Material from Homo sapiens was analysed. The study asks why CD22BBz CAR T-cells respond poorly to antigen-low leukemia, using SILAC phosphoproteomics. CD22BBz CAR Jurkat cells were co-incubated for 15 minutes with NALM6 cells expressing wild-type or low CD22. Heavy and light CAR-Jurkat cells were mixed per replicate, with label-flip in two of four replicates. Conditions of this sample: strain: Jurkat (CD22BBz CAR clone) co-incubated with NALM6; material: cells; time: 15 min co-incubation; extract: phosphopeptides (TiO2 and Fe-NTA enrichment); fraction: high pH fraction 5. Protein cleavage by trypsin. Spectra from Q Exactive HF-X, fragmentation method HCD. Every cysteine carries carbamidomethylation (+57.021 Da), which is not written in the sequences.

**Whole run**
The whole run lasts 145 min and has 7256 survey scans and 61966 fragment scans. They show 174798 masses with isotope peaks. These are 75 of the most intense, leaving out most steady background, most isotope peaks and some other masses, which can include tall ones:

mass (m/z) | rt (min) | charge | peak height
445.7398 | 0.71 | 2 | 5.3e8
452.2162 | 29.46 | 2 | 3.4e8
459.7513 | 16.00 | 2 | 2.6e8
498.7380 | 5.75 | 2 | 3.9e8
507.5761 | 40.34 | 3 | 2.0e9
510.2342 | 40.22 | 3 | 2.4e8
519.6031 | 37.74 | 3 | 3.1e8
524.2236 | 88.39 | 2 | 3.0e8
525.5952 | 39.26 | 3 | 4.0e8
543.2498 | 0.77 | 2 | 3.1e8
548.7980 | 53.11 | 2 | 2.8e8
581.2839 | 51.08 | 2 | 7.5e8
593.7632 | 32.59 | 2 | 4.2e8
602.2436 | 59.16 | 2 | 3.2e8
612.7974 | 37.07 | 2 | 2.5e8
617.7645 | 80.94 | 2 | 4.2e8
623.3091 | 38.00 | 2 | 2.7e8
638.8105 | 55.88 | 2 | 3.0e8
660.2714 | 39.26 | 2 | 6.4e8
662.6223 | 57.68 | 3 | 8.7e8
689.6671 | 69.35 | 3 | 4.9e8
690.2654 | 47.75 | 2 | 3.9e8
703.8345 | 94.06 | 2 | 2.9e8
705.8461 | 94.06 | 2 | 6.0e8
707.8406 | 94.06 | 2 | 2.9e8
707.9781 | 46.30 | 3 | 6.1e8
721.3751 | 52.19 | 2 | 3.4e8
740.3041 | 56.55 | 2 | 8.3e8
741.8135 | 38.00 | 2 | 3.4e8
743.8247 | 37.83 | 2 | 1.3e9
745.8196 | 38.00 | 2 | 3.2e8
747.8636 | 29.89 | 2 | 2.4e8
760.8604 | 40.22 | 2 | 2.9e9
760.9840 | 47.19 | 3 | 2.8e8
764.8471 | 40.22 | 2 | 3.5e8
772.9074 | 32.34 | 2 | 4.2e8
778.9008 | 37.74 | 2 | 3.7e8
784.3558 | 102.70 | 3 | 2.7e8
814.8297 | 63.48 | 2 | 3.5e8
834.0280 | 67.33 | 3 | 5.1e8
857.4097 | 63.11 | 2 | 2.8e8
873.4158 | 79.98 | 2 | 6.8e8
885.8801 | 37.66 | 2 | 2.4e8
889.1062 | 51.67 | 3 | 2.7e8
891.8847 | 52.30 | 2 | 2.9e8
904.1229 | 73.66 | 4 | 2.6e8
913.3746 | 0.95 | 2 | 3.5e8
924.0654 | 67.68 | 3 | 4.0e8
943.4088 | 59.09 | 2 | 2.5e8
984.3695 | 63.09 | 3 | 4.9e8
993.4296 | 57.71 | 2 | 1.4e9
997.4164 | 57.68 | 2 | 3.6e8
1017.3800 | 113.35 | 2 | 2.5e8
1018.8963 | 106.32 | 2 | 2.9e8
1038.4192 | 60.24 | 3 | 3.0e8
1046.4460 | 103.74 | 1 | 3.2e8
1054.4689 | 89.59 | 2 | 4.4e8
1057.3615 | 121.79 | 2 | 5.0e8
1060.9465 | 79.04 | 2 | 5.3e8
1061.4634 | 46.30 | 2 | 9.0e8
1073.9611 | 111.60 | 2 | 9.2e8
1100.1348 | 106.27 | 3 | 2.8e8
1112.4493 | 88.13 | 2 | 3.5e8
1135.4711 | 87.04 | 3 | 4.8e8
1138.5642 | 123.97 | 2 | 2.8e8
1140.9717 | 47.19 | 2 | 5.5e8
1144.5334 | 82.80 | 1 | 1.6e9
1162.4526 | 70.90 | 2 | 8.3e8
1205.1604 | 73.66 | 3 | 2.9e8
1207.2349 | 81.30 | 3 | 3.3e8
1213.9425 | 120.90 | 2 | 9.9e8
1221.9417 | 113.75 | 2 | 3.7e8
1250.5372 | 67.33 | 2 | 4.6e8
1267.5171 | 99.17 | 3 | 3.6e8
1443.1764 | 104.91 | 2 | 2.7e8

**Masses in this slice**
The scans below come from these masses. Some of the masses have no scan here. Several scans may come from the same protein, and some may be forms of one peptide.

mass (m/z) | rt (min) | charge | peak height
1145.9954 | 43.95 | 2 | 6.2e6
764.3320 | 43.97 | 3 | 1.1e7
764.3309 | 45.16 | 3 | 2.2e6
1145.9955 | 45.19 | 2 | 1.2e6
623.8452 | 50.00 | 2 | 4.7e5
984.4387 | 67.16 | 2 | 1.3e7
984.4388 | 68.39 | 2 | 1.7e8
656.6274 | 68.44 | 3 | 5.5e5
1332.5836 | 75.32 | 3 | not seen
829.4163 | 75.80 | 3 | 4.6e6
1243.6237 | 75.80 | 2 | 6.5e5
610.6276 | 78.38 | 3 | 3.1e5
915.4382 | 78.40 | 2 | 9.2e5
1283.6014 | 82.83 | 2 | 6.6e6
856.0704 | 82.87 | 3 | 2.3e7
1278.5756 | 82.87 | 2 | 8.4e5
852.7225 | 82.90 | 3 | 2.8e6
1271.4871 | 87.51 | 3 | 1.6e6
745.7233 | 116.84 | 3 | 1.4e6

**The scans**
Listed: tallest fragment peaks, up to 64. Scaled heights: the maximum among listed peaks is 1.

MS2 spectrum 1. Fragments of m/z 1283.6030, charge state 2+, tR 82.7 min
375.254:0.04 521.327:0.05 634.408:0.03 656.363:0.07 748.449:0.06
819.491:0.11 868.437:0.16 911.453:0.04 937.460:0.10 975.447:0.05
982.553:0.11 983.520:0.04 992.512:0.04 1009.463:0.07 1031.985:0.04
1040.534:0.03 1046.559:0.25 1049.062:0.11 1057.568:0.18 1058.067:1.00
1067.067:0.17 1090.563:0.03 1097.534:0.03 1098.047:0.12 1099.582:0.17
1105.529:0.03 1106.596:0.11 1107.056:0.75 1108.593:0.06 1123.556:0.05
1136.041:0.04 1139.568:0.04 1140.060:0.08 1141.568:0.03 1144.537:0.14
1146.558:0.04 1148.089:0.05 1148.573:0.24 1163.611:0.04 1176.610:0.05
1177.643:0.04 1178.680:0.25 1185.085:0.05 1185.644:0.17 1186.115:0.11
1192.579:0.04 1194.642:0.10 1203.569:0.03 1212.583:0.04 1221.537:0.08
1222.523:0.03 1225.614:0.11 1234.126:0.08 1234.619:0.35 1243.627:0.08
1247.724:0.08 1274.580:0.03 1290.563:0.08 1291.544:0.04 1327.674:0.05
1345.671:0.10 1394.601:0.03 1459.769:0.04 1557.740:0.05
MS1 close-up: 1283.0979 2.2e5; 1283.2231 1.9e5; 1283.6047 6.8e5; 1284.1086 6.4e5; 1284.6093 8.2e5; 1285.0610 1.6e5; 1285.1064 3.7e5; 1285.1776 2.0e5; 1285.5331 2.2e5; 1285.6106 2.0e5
Ion assignments: y4 521.327; y5 +L 634.408; y6 +N 748.449; y7 +A 819.491; y8 +Y 982.553; y10 +PV 1178.680; y11 +S(ph) 1345.671; y13 +PD 1557.740; y19^2 1107.056; b9 1009.463; b11 +PD 1221.537; y3-H2O 375.254; y11-H2O 1327.674; y13-H3PO4 1459.769; y19-H3PO4^2 1058.067; y19-H2O^2 1098.047; y20-H3PO4^2 1148.573; b11-H3PO4 1123.556; b12-H3PO4 1290.563; precursor-H3PO4^2 1234.619; internal PPNQGR(+6) 656.363
Peptide matches:
- ATT(ph)PPNQGR(+6)PDS(ph)PVYANLQELK(+4), probability 85%

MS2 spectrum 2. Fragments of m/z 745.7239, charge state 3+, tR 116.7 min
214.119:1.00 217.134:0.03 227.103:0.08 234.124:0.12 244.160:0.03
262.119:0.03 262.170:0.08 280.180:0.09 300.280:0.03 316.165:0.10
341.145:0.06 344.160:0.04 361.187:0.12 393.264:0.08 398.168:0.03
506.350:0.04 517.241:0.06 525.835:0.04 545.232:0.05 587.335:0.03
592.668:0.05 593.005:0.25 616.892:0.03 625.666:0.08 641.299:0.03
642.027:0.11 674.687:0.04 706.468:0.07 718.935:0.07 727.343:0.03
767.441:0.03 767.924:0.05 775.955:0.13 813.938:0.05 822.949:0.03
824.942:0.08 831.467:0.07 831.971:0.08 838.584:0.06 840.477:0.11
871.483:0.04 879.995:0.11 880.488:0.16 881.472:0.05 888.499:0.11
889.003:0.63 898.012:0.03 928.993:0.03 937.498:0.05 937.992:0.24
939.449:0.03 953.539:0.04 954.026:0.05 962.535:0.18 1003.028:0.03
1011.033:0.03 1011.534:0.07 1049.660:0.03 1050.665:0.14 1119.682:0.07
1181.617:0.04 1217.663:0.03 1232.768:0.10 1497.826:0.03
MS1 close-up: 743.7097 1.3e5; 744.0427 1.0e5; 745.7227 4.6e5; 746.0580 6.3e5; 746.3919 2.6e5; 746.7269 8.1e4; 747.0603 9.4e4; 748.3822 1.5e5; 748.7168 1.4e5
Ion assignments: y2 +EK(+4) 280.180; y3 +L 393.264; y4 +L 506.350; y6 +LS 706.468; y7 +K(+4) 838.584; y9 +PD 1050.665; y9^2 525.835; y10 +S(ph) 1217.663; y13^2 +GFL 767.924; y14^2 +N 824.942; y16^2 +PE 937.992; y16^3 625.666; y17^2 +F 1011.534; y17^3 674.687; b2 +VN 214.119; b3 +F 361.187; y2-H2O 262.170; y10-H3PO4 1119.682; y11-H3PO4 1232.768; y11-H3PO4^2 616.892; y13-H3PO4^2 718.935; y14-H3PO4^2 775.955; y15-H3PO4^2 840.477; y16-H3PO4^2 889.003; y16-H2O^2 928.993; y17-H3PO4^2 962.535; b3-NH3 344.160; internal PE 227.103; internal NF-CO 234.124; internal NF 262.119; internal PEN 341.145; internal PENG 398.168; internal PENGF 545.232
Peptide matches:
- VNFPENGFLS(ph)PDK(+4)LSLLEK(+4), probability 99%

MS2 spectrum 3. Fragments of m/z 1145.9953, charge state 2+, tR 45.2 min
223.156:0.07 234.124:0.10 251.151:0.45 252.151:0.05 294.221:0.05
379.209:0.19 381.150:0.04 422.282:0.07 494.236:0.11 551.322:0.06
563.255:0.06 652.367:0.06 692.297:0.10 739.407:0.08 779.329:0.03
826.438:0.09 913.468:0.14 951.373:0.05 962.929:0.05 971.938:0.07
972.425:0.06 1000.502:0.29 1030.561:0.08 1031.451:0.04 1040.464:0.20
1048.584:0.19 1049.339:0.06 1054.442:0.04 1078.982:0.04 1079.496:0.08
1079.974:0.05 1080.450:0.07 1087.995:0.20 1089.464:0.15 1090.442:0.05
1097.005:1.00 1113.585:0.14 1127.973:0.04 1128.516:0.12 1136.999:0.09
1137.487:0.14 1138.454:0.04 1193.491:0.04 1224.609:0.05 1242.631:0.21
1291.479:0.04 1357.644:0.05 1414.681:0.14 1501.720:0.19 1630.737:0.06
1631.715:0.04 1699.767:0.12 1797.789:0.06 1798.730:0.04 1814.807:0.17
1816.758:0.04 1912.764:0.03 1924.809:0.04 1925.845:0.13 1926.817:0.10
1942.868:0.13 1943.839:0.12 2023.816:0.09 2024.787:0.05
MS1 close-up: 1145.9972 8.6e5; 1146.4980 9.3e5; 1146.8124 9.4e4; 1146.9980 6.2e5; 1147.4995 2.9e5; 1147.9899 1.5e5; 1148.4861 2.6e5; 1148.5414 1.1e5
Ion assignments: y2 +IR(+6) 294.221; y3 +Q 422.282; y4 +E 551.322; y5 +T 652.367; y6 +S 739.407; y7 +S 826.438; y8 +S 913.468; y9 +S 1000.502; y10 +L 1113.585; y11 +E 1242.631; y12 +D 1357.644; y13 +G 1414.681; y14 +S 1501.720; y15 +E 1630.737; y17 +DS(ph) 1912.764; y19^2 +HQ 1089.464; b2 +IH 251.151; b3 +Q 379.209; b4 +D 494.236; b9 1049.339; b11 +EL 1291.479; y11-H2O 1224.609; y16-H3PO4 1699.767; y17-H3PO4 1814.807; y18-H3PO4 1942.868; y18-NH3 2023.816; y18-H3PO4^2 971.938; y19-H3PO4^2 1040.464; y19-H2O^2 1080.450; b5-H3PO4 563.255; b6-H3PO4 692.297; b7-H3PO4 779.329; b9-H3PO4 951.373; b11-H3PO4 1193.491; a2 223.156; precursor-H3PO4^2 1097.005; precursor-H2O^2 1136.999; precursor-NH3^2 1137.487; internal HQD 381.150
Peptide matches:
- IHQDS(ph)ESGDELSSSSTEQIR(+6), probability 98%

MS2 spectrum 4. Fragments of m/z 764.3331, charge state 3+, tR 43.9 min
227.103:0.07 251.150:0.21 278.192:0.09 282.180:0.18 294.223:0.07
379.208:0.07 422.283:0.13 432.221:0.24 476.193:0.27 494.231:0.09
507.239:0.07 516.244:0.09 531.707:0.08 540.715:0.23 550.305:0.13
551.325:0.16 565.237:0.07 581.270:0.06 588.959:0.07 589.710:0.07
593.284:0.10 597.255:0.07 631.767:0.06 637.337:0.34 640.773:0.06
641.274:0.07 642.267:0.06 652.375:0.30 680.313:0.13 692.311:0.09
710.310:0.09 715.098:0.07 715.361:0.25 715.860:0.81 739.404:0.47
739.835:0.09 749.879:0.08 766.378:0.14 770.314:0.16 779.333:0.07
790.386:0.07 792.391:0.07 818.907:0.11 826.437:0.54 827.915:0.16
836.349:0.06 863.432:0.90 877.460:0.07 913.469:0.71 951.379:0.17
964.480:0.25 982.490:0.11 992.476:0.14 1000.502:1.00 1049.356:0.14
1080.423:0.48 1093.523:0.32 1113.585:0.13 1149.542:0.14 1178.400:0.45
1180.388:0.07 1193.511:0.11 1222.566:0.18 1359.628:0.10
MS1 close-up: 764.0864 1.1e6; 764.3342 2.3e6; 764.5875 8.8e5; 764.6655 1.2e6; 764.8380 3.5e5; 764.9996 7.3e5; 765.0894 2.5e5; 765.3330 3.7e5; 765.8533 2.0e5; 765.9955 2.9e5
The same neutral mass as scan 3, at another charge. A modification may sit on another residue here, which would move the fragments between the two sites. The peaks in common include scan 3's y3, y4, y5, y6, y7, y8, y9 and y10.
Ion assignments: y2 +IR(+6) 294.223; y3 +Q 422.283; y4 +E 551.325; y5 +T 652.375; y6 +S 739.404; y7 +S 826.437; y8 +S 913.469; y9 +S 1000.502; y10 +L 1113.585; b2 +IH 251.150; b3 +Q 379.208; b4 +D 494.231; b5 +S 581.270; b6 +E 710.310; b9 +S(ph)GD 1049.356; b10 +E 1178.400; b10^2 589.710; y9-H2O 982.490; b7-H3PO4 779.333; b8-H3PO4 836.349; b9-H3PO4 951.379; b9-H3PO4^2 476.193; b10-H3PO4 1080.423; b10-H3PO4^2 540.715; b11-H3PO4 1193.511; b11-H3PO4^2 597.255; b12-H3PO4^2 640.773; b12-H3PO4^2 iso1 641.274
Peptide matches:
- IHQDSES(ph)GDELSSSSTEQIR(+6), probability 98%

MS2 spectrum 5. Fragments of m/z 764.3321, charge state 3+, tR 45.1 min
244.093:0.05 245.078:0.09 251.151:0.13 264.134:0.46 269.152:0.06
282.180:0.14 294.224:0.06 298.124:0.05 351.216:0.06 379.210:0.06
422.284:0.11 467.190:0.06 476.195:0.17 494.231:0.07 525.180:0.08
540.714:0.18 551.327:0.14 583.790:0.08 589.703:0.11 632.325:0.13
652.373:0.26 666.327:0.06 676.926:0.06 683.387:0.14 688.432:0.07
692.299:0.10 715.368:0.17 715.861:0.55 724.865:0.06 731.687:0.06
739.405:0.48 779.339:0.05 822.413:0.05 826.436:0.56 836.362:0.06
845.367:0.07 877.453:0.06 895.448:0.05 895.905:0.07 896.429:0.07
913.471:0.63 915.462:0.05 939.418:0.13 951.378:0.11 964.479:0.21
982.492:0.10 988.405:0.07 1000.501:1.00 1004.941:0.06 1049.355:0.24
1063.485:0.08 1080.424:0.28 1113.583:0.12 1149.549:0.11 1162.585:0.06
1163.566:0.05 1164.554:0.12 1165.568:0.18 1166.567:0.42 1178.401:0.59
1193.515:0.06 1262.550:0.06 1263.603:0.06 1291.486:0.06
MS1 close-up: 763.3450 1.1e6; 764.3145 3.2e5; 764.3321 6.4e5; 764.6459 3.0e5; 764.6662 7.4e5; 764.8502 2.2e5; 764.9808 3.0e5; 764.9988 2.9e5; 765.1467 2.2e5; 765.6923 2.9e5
Same neutral mass as scan 3, in a different charge state and at about the same time. Shared peaks include that scan's y3, y4, y5, y6, y7, y8, y9 and y10.
Ion assignments: y2 +IR(+6) 294.224; y3 +Q 422.284; y4 +E 551.327; y5 +T 652.373; y6 +S 739.405; y7 +S 826.436; y8 +S 913.471; y9 +S 1000.501; y10 +L 1113.583; b2 +IH 251.151; b3 +Q 379.210; b4 +D 494.231; b9 1049.355; b9^2 525.180; b10 +E 1178.401; b10^2 589.703; b11 +L 1291.486; y8-H2O 895.448; y9-H2O 982.492; b6-H3PO4 692.299; b7-H3PO4 779.339; b8-H3PO4 836.362; b9-H3PO4 951.378; b9-H3PO4^2 476.195; b10-H3PO4 1080.424; b10-H3PO4^2 540.714; b11-H3PO4 1193.515; a3 351.216; internal QD 244.093; internal DE 245.078
Peptide matches:
- IHQDS(ph)ESGDELSSSSTEQIR(+6), probability 60%
- IHQDSES(ph)GDELSSSSTEQIR(+6), probability 40%
Same sequence; the site is what is uncertain.

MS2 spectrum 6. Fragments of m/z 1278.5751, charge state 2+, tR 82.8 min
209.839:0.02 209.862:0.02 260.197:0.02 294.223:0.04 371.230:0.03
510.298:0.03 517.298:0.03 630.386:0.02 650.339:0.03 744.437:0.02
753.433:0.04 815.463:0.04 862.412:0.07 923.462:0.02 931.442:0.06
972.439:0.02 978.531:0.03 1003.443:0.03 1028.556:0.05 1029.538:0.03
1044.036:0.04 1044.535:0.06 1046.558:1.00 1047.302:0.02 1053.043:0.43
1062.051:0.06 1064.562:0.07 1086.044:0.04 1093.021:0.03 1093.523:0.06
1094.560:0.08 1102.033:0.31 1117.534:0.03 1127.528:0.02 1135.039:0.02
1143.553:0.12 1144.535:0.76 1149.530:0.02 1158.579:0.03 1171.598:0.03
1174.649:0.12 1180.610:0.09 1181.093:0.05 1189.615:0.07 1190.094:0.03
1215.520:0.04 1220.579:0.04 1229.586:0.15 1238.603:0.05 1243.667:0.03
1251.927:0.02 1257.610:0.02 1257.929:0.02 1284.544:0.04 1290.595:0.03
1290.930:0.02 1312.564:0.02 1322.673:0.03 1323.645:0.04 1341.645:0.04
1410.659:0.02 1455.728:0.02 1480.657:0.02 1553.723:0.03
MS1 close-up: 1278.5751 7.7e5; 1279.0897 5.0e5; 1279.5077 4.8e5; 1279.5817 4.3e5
Ion assignments: y2 +LK 260.197; y4 +QE 517.298; y5 +L 630.386; y6 +N 744.437; y7 +A 815.463; y8 +Y 978.531; y10 +PV 1174.649; y11 +S(ph) 1341.645; y13 +PD 1553.723; y19^2 1102.033; b9 1003.443; b11 +PD 1215.520; y3-H2O 371.230; y11-H3PO4 1243.667; y11-H2O 1323.645; y13-H3PO4 1455.728; y19-H3PO4^2 1053.043; y19-H2O^2 1093.021; y19-NH3^2 1093.523; y20-H3PO4^2 1143.553; b11-H3PO4 1117.534; b12-H3PO4 1284.544; b14-H3PO4 1480.657; precursor-H3PO4^2 1229.586; internal PPNQGR 650.339
Peptide matches:
- ATT(ph)PPNQGRPDS(ph)PVYANLQELK, probability 98%

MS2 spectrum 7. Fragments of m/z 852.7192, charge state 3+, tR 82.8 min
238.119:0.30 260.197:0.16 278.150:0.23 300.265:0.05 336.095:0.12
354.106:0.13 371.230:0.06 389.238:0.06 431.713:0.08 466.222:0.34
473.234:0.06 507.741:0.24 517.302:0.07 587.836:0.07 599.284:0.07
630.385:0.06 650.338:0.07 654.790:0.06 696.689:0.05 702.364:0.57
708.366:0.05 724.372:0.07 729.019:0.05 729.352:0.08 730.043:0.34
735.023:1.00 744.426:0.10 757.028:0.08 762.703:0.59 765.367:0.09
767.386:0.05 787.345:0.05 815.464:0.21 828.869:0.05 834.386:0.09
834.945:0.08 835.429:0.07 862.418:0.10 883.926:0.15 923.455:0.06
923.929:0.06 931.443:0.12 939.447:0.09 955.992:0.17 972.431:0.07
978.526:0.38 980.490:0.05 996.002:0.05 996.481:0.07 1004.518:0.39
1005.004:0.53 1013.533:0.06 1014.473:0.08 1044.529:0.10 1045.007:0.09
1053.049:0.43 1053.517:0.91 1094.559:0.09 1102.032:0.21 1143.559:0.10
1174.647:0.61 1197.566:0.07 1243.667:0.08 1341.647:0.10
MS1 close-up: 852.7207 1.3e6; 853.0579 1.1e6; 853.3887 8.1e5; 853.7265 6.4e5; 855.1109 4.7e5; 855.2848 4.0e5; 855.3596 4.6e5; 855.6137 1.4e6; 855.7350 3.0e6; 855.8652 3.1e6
The same neutral mass as scan 6, at another charge and at about the same time. Recurring here: that scan's y4, y5, y6, y7, y8, y10, y11 and y19^2.
Ion assignments: y2 +LK 260.197; y3 +E 389.238; y4 +Q 517.302; y5 +L 630.385; y6 +N 744.426; y7 +A 815.464; y8 +Y 978.526; y10 +PV 1174.647; y11 +S(ph) 1341.647; y15^2 883.926; y18^2 +PNQ 1053.517; y19^2 +P 1102.032; y19^3 735.023; b3 +ATT(ph) 354.106; y3-H2O 371.230; y11-H3PO4 1243.667; y15-H3PO4^2 834.945; y16-NH3^2 939.447; y17-H3PO4^2 955.992; y18-H3PO4^2 1004.518; y19-H3PO4^2 1053.049; y20-H3PO4^2 1143.559; b3-H2O 336.095; internal PPNQGR 650.338
Peptide matches:
- ATT(ph)PPNQGRPDS(ph)PVYANLQELK, probability 80%
- AT(ph)TPPNQGRPDS(ph)PVYANLQELK, probability 20%
Same sequence; the site is what is uncertain.

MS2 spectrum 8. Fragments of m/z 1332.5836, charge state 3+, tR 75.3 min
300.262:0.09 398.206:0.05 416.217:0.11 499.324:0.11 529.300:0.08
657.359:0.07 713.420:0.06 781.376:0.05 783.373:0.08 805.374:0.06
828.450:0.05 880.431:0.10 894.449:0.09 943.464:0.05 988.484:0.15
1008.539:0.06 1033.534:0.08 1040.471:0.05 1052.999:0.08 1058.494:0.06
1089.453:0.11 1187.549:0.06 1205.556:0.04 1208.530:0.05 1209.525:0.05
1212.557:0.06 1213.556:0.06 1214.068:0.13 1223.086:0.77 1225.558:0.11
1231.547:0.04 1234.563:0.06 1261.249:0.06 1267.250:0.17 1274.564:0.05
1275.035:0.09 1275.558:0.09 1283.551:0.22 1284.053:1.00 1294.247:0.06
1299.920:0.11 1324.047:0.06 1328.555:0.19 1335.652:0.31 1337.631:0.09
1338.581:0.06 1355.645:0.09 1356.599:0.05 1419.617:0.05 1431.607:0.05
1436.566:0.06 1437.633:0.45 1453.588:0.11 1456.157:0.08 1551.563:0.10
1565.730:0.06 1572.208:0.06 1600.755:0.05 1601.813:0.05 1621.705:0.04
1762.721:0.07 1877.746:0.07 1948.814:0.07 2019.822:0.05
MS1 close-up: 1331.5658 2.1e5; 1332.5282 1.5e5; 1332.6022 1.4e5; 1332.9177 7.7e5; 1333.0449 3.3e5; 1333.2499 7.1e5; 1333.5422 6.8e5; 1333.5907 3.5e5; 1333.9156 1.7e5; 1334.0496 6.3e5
Ion assignments: y8 781.376; y9 +L 894.449; y12 +SED 1225.558; y14 +PD 1437.633; y15 +K 1565.730; y15^2 783.373; y19^2 988.484; y20^2 +E 1052.999; y23^2 +PKD 1223.086; b5 416.217; b6 +L 529.300; b7 +Q 657.359; b14 1551.563; y12-NH3 1208.530; y14-H2O 1419.617; y23-H2O^2 1214.068; b5-H2O 398.206; b12-H3PO4 1209.525; b14-H3PO4 1453.588; precursor-H3PO4^3 1299.920
Peptide matches:
- SGSALLQS(ph)QSS(ph)TEDPKDEPAELKPDSEDLSSQSSASK, probability 25%
- SGSALLQS(ph)QS(ph)STEDPKDEPAELKPDSEDLSSQSSASK, probability 25%
- SGSALLQSQS(ph)S(ph)TEDPKDEPAELKPDSEDLSSQSSASK, probability 20%
- SGSALLQS(ph)QSST(ph)EDPKDEPAELKPDSEDLSSQSSASK, probability 10%
Same sequence; the site is what is uncertain.

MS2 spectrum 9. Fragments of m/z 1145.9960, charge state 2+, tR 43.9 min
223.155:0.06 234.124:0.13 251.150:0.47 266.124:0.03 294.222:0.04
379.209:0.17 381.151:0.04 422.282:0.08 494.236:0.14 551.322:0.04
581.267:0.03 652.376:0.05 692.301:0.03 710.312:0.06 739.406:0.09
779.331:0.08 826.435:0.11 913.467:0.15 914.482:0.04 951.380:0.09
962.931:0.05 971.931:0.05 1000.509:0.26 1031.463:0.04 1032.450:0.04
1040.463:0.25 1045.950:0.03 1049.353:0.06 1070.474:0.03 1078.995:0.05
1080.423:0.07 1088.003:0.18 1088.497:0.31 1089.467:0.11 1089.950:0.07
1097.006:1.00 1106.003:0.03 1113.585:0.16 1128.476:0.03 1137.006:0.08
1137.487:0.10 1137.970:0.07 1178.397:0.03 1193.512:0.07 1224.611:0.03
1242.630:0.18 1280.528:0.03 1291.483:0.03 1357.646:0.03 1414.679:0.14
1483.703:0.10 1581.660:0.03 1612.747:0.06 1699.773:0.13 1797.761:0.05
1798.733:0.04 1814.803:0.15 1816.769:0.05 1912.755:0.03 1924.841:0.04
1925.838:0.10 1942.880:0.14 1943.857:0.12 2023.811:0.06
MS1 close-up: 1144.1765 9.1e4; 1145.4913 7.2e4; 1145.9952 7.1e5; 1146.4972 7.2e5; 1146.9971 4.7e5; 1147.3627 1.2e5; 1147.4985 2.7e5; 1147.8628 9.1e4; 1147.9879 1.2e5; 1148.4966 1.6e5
Same neutral mass as scan 4, in a different charge state and at about the same time. Recurring here: scan 4's y3, y4, y5, y6, y7, y8, y9 and y10.
Ion assignments: y2 +IR(+6) 294.222; y3 +Q 422.282; y4 +E 551.322; y5 +T 652.376; y6 +S 739.406; y7 +S 826.435; y8 +S 913.467; y9 +S 1000.509; y10 +L 1113.585; y11 +E 1242.630; y12 +D 1357.646; y13 +G 1414.679; y14 +S(ph) 1581.660; y16 +SE 1797.761; y17 +D 1912.755; y19^2 +HQ 1089.467; b2 +IH 251.150; b3 +Q 379.209; b4 +D 494.236; b5 +S 581.267; b6 +E 710.312; b9 +S(ph)GD 1049.353; b10 +E 1178.397; b11 +L 1291.483; y11-H2O 1224.611; y14-H3PO4 1483.703; y15-H3PO4 1612.747; y16-H3PO4 1699.773; y17-H3PO4 1814.803; y18-H3PO4 1942.880; y18-NH3 2023.811; y18-H3PO4^2 971.931; y19-H3PO4^2 1040.463; b6-H2O 692.301; b7-H3PO4 779.331; b9-H3PO4 951.380; b10-H3PO4 1080.423; b11-H3PO4 1193.512; b12-H3PO4 1280.528; a2 223.155; precursor-H3PO4^2 1097.006; precursor-NH3^2 1137.487; internal HQ 266.124; internal HQD 381.151
Peptide matches:
- IHQDSES(ph)GDELSSSSTEQIR(+6), probability 99%

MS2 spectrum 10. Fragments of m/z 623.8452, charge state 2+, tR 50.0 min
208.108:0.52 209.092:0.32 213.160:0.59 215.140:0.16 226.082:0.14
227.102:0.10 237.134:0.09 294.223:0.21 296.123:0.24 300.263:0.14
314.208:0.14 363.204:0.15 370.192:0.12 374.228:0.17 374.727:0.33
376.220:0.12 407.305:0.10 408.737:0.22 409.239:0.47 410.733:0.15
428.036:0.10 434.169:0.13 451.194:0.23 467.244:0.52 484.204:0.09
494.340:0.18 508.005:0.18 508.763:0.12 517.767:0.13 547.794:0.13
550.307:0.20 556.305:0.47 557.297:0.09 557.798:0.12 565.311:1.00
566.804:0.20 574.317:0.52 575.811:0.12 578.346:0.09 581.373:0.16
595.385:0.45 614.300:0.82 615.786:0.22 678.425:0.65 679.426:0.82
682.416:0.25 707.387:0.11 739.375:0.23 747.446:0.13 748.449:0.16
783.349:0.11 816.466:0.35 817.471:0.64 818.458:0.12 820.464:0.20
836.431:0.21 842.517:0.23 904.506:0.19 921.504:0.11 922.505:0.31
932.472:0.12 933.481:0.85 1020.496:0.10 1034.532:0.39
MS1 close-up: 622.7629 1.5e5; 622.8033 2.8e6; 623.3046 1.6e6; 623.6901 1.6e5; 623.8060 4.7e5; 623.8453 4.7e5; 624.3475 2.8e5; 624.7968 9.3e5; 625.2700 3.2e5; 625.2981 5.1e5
Ion assignments: y5 578.346; y6 +E 707.387; y7 +E 836.431; y8 +P 933.481; y8^2 467.244; y9 +T 1034.532; y9^2 517.767; y10^2 +L 574.317; b2 +VL 213.160; b3 +T 314.208; y9-H2O^2 508.763; y10-H2O^2 565.311; internal PEEQ 484.204
Peptide matches:
- VLTPEEQLADK(+4), probability 99%

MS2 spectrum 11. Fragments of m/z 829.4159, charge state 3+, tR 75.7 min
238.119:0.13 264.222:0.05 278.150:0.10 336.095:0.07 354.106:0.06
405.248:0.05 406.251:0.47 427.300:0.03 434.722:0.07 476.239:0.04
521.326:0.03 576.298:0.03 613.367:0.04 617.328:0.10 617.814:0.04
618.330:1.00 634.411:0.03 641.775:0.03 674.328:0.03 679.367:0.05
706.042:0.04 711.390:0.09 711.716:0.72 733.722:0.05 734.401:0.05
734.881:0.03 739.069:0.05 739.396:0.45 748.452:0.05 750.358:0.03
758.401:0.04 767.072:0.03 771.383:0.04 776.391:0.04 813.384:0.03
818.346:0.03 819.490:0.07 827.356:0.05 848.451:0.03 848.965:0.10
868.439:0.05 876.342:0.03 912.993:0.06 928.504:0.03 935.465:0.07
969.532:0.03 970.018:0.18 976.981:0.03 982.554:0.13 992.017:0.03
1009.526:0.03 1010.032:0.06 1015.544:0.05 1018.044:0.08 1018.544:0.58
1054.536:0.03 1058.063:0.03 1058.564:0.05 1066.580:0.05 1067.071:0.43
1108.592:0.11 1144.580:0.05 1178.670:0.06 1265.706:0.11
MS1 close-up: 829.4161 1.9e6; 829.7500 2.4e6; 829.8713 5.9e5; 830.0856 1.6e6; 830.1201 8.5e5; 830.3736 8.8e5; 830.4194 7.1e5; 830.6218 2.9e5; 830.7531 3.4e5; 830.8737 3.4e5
Compared with scan 1, the neutral mass is about 79.97 Da lighter. The peaks in common include scan 1's y4, y5, y6, y7, y8 and y10. Moved by the same mass, divided by the ion's charge: that scan's y11 to 1265.706, y19^2 to 1067.071.
Ion assignments: y2 +LK(+4) 264.222; y4 +QE 521.326; y5 +L 634.411; y6 +N 748.452; y7 +A 819.490; y8 +Y 982.554; y10 +PV 1178.670; y11 +S 1265.706; y13^2 +PD 739.396; y15^2 +GR(+6) 848.965; y16^2 +Q 912.993; y17^2 +N 970.018; y18^2 +P 1018.544; y19^2 +P 1067.071; y19^3 711.716; b3 +ATT(ph) 354.106; y18-NH3^2 1010.032; y19-H2O^2 1058.063; y19-NH3^2 1058.564; y20-H3PO4^2 1108.592; b3-H2O 336.095
Peptide matches:
- ATT(ph)PPNQGR(+6)PDSPVYANLQELK(+4), probability 90%
- AT(ph)TPPNQGR(+6)PDSPVYANLQELK(+4), probability 5%
Same sequence; the site is what is uncertain.

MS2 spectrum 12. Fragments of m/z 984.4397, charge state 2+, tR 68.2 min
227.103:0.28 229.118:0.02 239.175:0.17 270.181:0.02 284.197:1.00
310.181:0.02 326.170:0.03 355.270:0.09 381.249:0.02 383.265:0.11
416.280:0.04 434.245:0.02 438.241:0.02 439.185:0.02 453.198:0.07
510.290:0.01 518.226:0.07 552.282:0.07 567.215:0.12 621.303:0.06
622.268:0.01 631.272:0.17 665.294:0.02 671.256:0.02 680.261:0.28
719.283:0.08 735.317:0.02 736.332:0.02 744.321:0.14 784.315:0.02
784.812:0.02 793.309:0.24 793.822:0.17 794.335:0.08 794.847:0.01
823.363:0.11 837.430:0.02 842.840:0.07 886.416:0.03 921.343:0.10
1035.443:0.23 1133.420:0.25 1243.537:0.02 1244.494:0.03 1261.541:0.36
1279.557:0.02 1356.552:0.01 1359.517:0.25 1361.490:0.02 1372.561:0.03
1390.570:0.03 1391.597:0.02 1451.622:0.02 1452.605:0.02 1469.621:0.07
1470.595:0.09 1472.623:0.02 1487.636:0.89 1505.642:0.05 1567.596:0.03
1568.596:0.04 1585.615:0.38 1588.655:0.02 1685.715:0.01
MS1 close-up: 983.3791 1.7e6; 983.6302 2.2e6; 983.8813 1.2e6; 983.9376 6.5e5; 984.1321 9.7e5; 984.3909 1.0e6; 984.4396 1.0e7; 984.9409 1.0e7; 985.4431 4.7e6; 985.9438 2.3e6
Ion assignments: y2 +ER(+6) 310.181; y3 +Q 438.241; y4 +N 552.282; y5 +S(ph) 719.283; y7 +SD 921.343; y9 +PD 1133.420; y9^2 567.215; y11 +PE 1359.517; y11^2 680.261; y13 +PE 1585.615; y13^2 793.309; y14^2 +V 842.840; b3 +ALV 284.197; b4 +V 383.265; y5-H3PO4 621.303; y6-H3PO4 736.332; y7-H3PO4 823.363; y9-H3PO4 1035.443; y9-H3PO4^2 518.226; y11-H3PO4 1261.541; y11-H3PO4^2 631.272; y11-H2O^2 671.256; y12-H3PO4 1390.570; y13-H3PO4 1487.636; y13-H2O 1567.596; y13-NH3 1568.596; y13-H3PO4^2 744.321; a4 355.270; internal PE 227.103; internal VPE 326.170; internal PEPD 439.185; internal PEPE 453.198
Peptide matches:
- ALVVPEPEPDSDS(ph)NQER(+6), probability 99%

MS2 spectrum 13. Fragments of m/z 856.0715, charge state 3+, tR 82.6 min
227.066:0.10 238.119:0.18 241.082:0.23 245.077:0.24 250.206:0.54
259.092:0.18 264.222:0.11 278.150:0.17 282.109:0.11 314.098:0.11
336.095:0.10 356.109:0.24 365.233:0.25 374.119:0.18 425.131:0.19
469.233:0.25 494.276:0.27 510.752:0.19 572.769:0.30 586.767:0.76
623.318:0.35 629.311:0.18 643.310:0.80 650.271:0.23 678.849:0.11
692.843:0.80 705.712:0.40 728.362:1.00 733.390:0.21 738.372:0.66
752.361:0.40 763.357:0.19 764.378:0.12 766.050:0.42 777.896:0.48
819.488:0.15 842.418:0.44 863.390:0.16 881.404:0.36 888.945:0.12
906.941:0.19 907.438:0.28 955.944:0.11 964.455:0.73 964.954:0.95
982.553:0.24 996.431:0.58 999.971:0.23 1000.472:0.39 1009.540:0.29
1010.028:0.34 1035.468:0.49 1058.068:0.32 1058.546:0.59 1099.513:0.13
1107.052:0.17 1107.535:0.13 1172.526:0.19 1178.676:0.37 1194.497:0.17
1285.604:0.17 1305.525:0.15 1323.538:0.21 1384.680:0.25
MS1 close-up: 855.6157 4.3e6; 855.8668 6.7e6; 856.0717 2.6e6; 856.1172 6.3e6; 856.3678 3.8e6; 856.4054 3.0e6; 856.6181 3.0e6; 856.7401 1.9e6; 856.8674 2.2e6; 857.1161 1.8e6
Same neutral mass as scan 1, at another charge and at about the same time. Recurring here: scan 1's y7, y8, y10 and y19^2.
Ion assignments: y2 +LK(+4) 264.222; y7 819.488; y8 +Y 982.553; y10 +PV 1178.676; y15^2 888.945; y19^2 1107.052; y19^3 738.372; y18-H3PO4^2 1009.540; y19-H3PO4^2 1058.068; b3-H2O 336.095
Peptide matches:
- ATT(ph)PPNQGR(+6)PDS(ph)PVYANLQELK(+4), probability 70%
- AT(ph)TPPNQGR(+6)PDS(ph)PVYANLQELK(+4), probability 20%
Same sequence; the site is what is uncertain.

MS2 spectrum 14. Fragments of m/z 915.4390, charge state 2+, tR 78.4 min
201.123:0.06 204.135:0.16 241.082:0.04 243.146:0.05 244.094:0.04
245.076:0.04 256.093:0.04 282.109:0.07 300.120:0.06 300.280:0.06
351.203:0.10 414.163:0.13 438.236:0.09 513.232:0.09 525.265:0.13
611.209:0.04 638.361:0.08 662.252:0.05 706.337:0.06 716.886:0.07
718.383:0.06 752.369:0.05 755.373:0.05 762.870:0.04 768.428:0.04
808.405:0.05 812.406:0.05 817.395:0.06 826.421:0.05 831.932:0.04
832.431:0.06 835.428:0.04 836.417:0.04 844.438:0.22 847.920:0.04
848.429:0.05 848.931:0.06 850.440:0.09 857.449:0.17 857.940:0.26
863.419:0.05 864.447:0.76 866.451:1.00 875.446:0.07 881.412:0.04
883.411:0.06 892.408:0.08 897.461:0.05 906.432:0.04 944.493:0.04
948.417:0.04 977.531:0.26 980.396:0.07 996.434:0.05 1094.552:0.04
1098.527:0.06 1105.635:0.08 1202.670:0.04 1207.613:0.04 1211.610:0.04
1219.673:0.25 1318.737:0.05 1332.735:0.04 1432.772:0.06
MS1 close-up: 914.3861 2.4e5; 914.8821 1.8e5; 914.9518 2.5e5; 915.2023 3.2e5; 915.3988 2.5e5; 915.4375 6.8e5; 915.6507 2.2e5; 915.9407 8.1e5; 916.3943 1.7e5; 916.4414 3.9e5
Ion assignments: y2 +GK 204.135; y3 +F 351.203; y4 +S 438.236; y5 +S 525.265; y6 +L 638.361; y8 +PE 864.447; y9 +L 977.531; y10 +K 1105.635; y11 +N 1219.673; y12 +V 1318.737; y13 +N 1432.772; y13^2 716.886; y15^2 +TE 831.932; b5 611.209; b3-H3PO4 300.120; b4-H3PO4 414.163; b5-H3PO4 513.232; b7-H3PO4 755.373; b8-H2O 948.417; b10-H3PO4 1094.552; precursor-H3PO4^2 866.451; precursor-H2O^2 906.432; internal LS 201.123; internal NK 243.146; internal EN 244.094; y15^2 iso1 832.431
Peptide matches:
- S(ph)TENVNKLPELSSFGK, probability 95%

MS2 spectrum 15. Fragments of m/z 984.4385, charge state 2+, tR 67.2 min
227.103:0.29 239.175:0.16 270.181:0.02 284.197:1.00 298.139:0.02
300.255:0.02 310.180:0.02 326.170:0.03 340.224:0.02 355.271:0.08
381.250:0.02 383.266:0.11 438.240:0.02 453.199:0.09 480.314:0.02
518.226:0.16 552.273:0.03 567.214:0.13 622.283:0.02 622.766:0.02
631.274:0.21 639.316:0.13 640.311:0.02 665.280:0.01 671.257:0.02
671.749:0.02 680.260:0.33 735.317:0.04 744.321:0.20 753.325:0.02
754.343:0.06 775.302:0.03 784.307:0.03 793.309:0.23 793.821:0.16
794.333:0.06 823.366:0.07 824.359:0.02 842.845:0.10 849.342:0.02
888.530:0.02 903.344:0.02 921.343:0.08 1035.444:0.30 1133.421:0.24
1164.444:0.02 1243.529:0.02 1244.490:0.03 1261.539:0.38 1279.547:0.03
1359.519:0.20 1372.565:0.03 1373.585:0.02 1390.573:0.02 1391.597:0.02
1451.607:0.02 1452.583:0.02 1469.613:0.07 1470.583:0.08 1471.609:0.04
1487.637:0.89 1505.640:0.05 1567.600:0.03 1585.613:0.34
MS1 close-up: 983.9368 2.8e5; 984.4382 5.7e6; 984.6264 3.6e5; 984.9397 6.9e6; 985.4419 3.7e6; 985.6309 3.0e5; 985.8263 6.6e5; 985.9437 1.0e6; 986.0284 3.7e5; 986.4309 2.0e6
The same precursor as scan 12. A modification may sit on another residue here, which would move the fragments between the two sites. Recurring here: that scan's y7, y9, y9^2, y11, y11^2, y13, y13^2 and y14^2.
Ion assignments: y2 +ER(+6) 310.180; y3 +Q 438.240; y5 +SN 639.316; y6 +D 754.343; y7 +S(ph) 921.343; y9 +PD 1133.421; y9^2 567.214; y11 +PE 1359.519; y11^2 680.260; y13 +PE 1585.613; y13^2 793.309; y14^2 +V 842.845; b3 +ALV 284.197; b4 +V 383.266; b5 +P 480.314; y5-NH3 622.283; y7-H3PO4 823.366; y9-H3PO4 1035.444; y9-H3PO4^2 518.226; y11-H3PO4 1261.539; y11-H3PO4^2 631.274; y11-H2O^2 671.257; y11-NH3^2 671.749; y12-H3PO4 1390.573; y13-H3PO4 1487.637; y13-H2O 1567.600; y13-H3PO4^2 744.321; y13-H2O^2 784.307; a4 355.271; internal PE 227.103; internal VPE 326.170; internal PEPE 453.199; internal PEPEPD 665.280
Peptide matches:
- ALVVPEPEPDS(ph)DSNQER(+6), probability 99%

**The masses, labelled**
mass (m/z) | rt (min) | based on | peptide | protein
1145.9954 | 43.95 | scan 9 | IHQDSES(ph)GDELSSSSTEQIR(+6) | ARHGAP12
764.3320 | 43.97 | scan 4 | IHQDSES(ph)GDELSSSSTEQIR(+6) | ARHGAP12
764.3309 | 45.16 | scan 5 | IHQDS(ph)ESGDELSSSSTEQIR(+6) (site uncertain) | ARHGAP12
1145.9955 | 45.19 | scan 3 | IHQDS(ph)ESGDELSSSSTEQIR(+6) | ARHGAP12
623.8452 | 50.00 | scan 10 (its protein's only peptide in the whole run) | VLTPEEQLADK(+4) | EIF3J (rests on one peptide)
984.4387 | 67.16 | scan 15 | ALVVPEPEPDS(ph)DSNQER(+6) | RNF20
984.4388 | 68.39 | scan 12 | ALVVPEPEPDSDS(ph)NQER(+6) | RNF20
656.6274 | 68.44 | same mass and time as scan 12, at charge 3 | ALVVPEPEPDSDS(ph)NQER(+6) | RNF20
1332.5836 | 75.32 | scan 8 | SGSALLQS(ph)QSS(ph)TEDPKDEPAELKPDSEDLSSQSSASK (only a guess) | RNF20, if the peptide is right
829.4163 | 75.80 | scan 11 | ATT(ph)PPNQGR(+6)PDSPVYANLQELK(+4) (site uncertain) | ARHGAP12
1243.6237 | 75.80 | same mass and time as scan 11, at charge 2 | ATT(ph)PPNQGR(+6)PDSPVYANLQELK(+4) (site uncertain) | ARHGAP12
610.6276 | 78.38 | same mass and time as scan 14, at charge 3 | S(ph)TENVNKLPELSSFGK | ARHGAP12
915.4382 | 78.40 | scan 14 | S(ph)TENVNKLPELSSFGK | ARHGAP12
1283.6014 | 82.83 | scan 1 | ATT(ph)PPNQGR(+6)PDS(ph)PVYANLQELK(+4) | ARHGAP12
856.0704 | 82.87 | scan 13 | ATT(ph)PPNQGR(+6)PDS(ph)PVYANLQELK(+4) (site uncertain) | ARHGAP12
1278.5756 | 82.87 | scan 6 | ATT(ph)PPNQGRPDS(ph)PVYANLQELK | ARHGAP12
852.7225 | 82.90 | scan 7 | ATT(ph)PPNQGRPDS(ph)PVYANLQELK (site uncertain) | ARHGAP12
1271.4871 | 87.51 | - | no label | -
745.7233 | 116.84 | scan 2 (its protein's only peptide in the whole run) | VNFPENGFLS(ph)PDK(+4)LSLLEK(+4) | DNAJA1 (rests on one peptide)

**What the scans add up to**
- Scans 1, 3, 4, 5, 6, 7, 9, 11, 13 and 14: 3 peptides of Rho GTPase-activating protein 12 (ARHGAP12, Q8IWW6). These scans cover residues 103-118 and 209-250 of its 846 residues.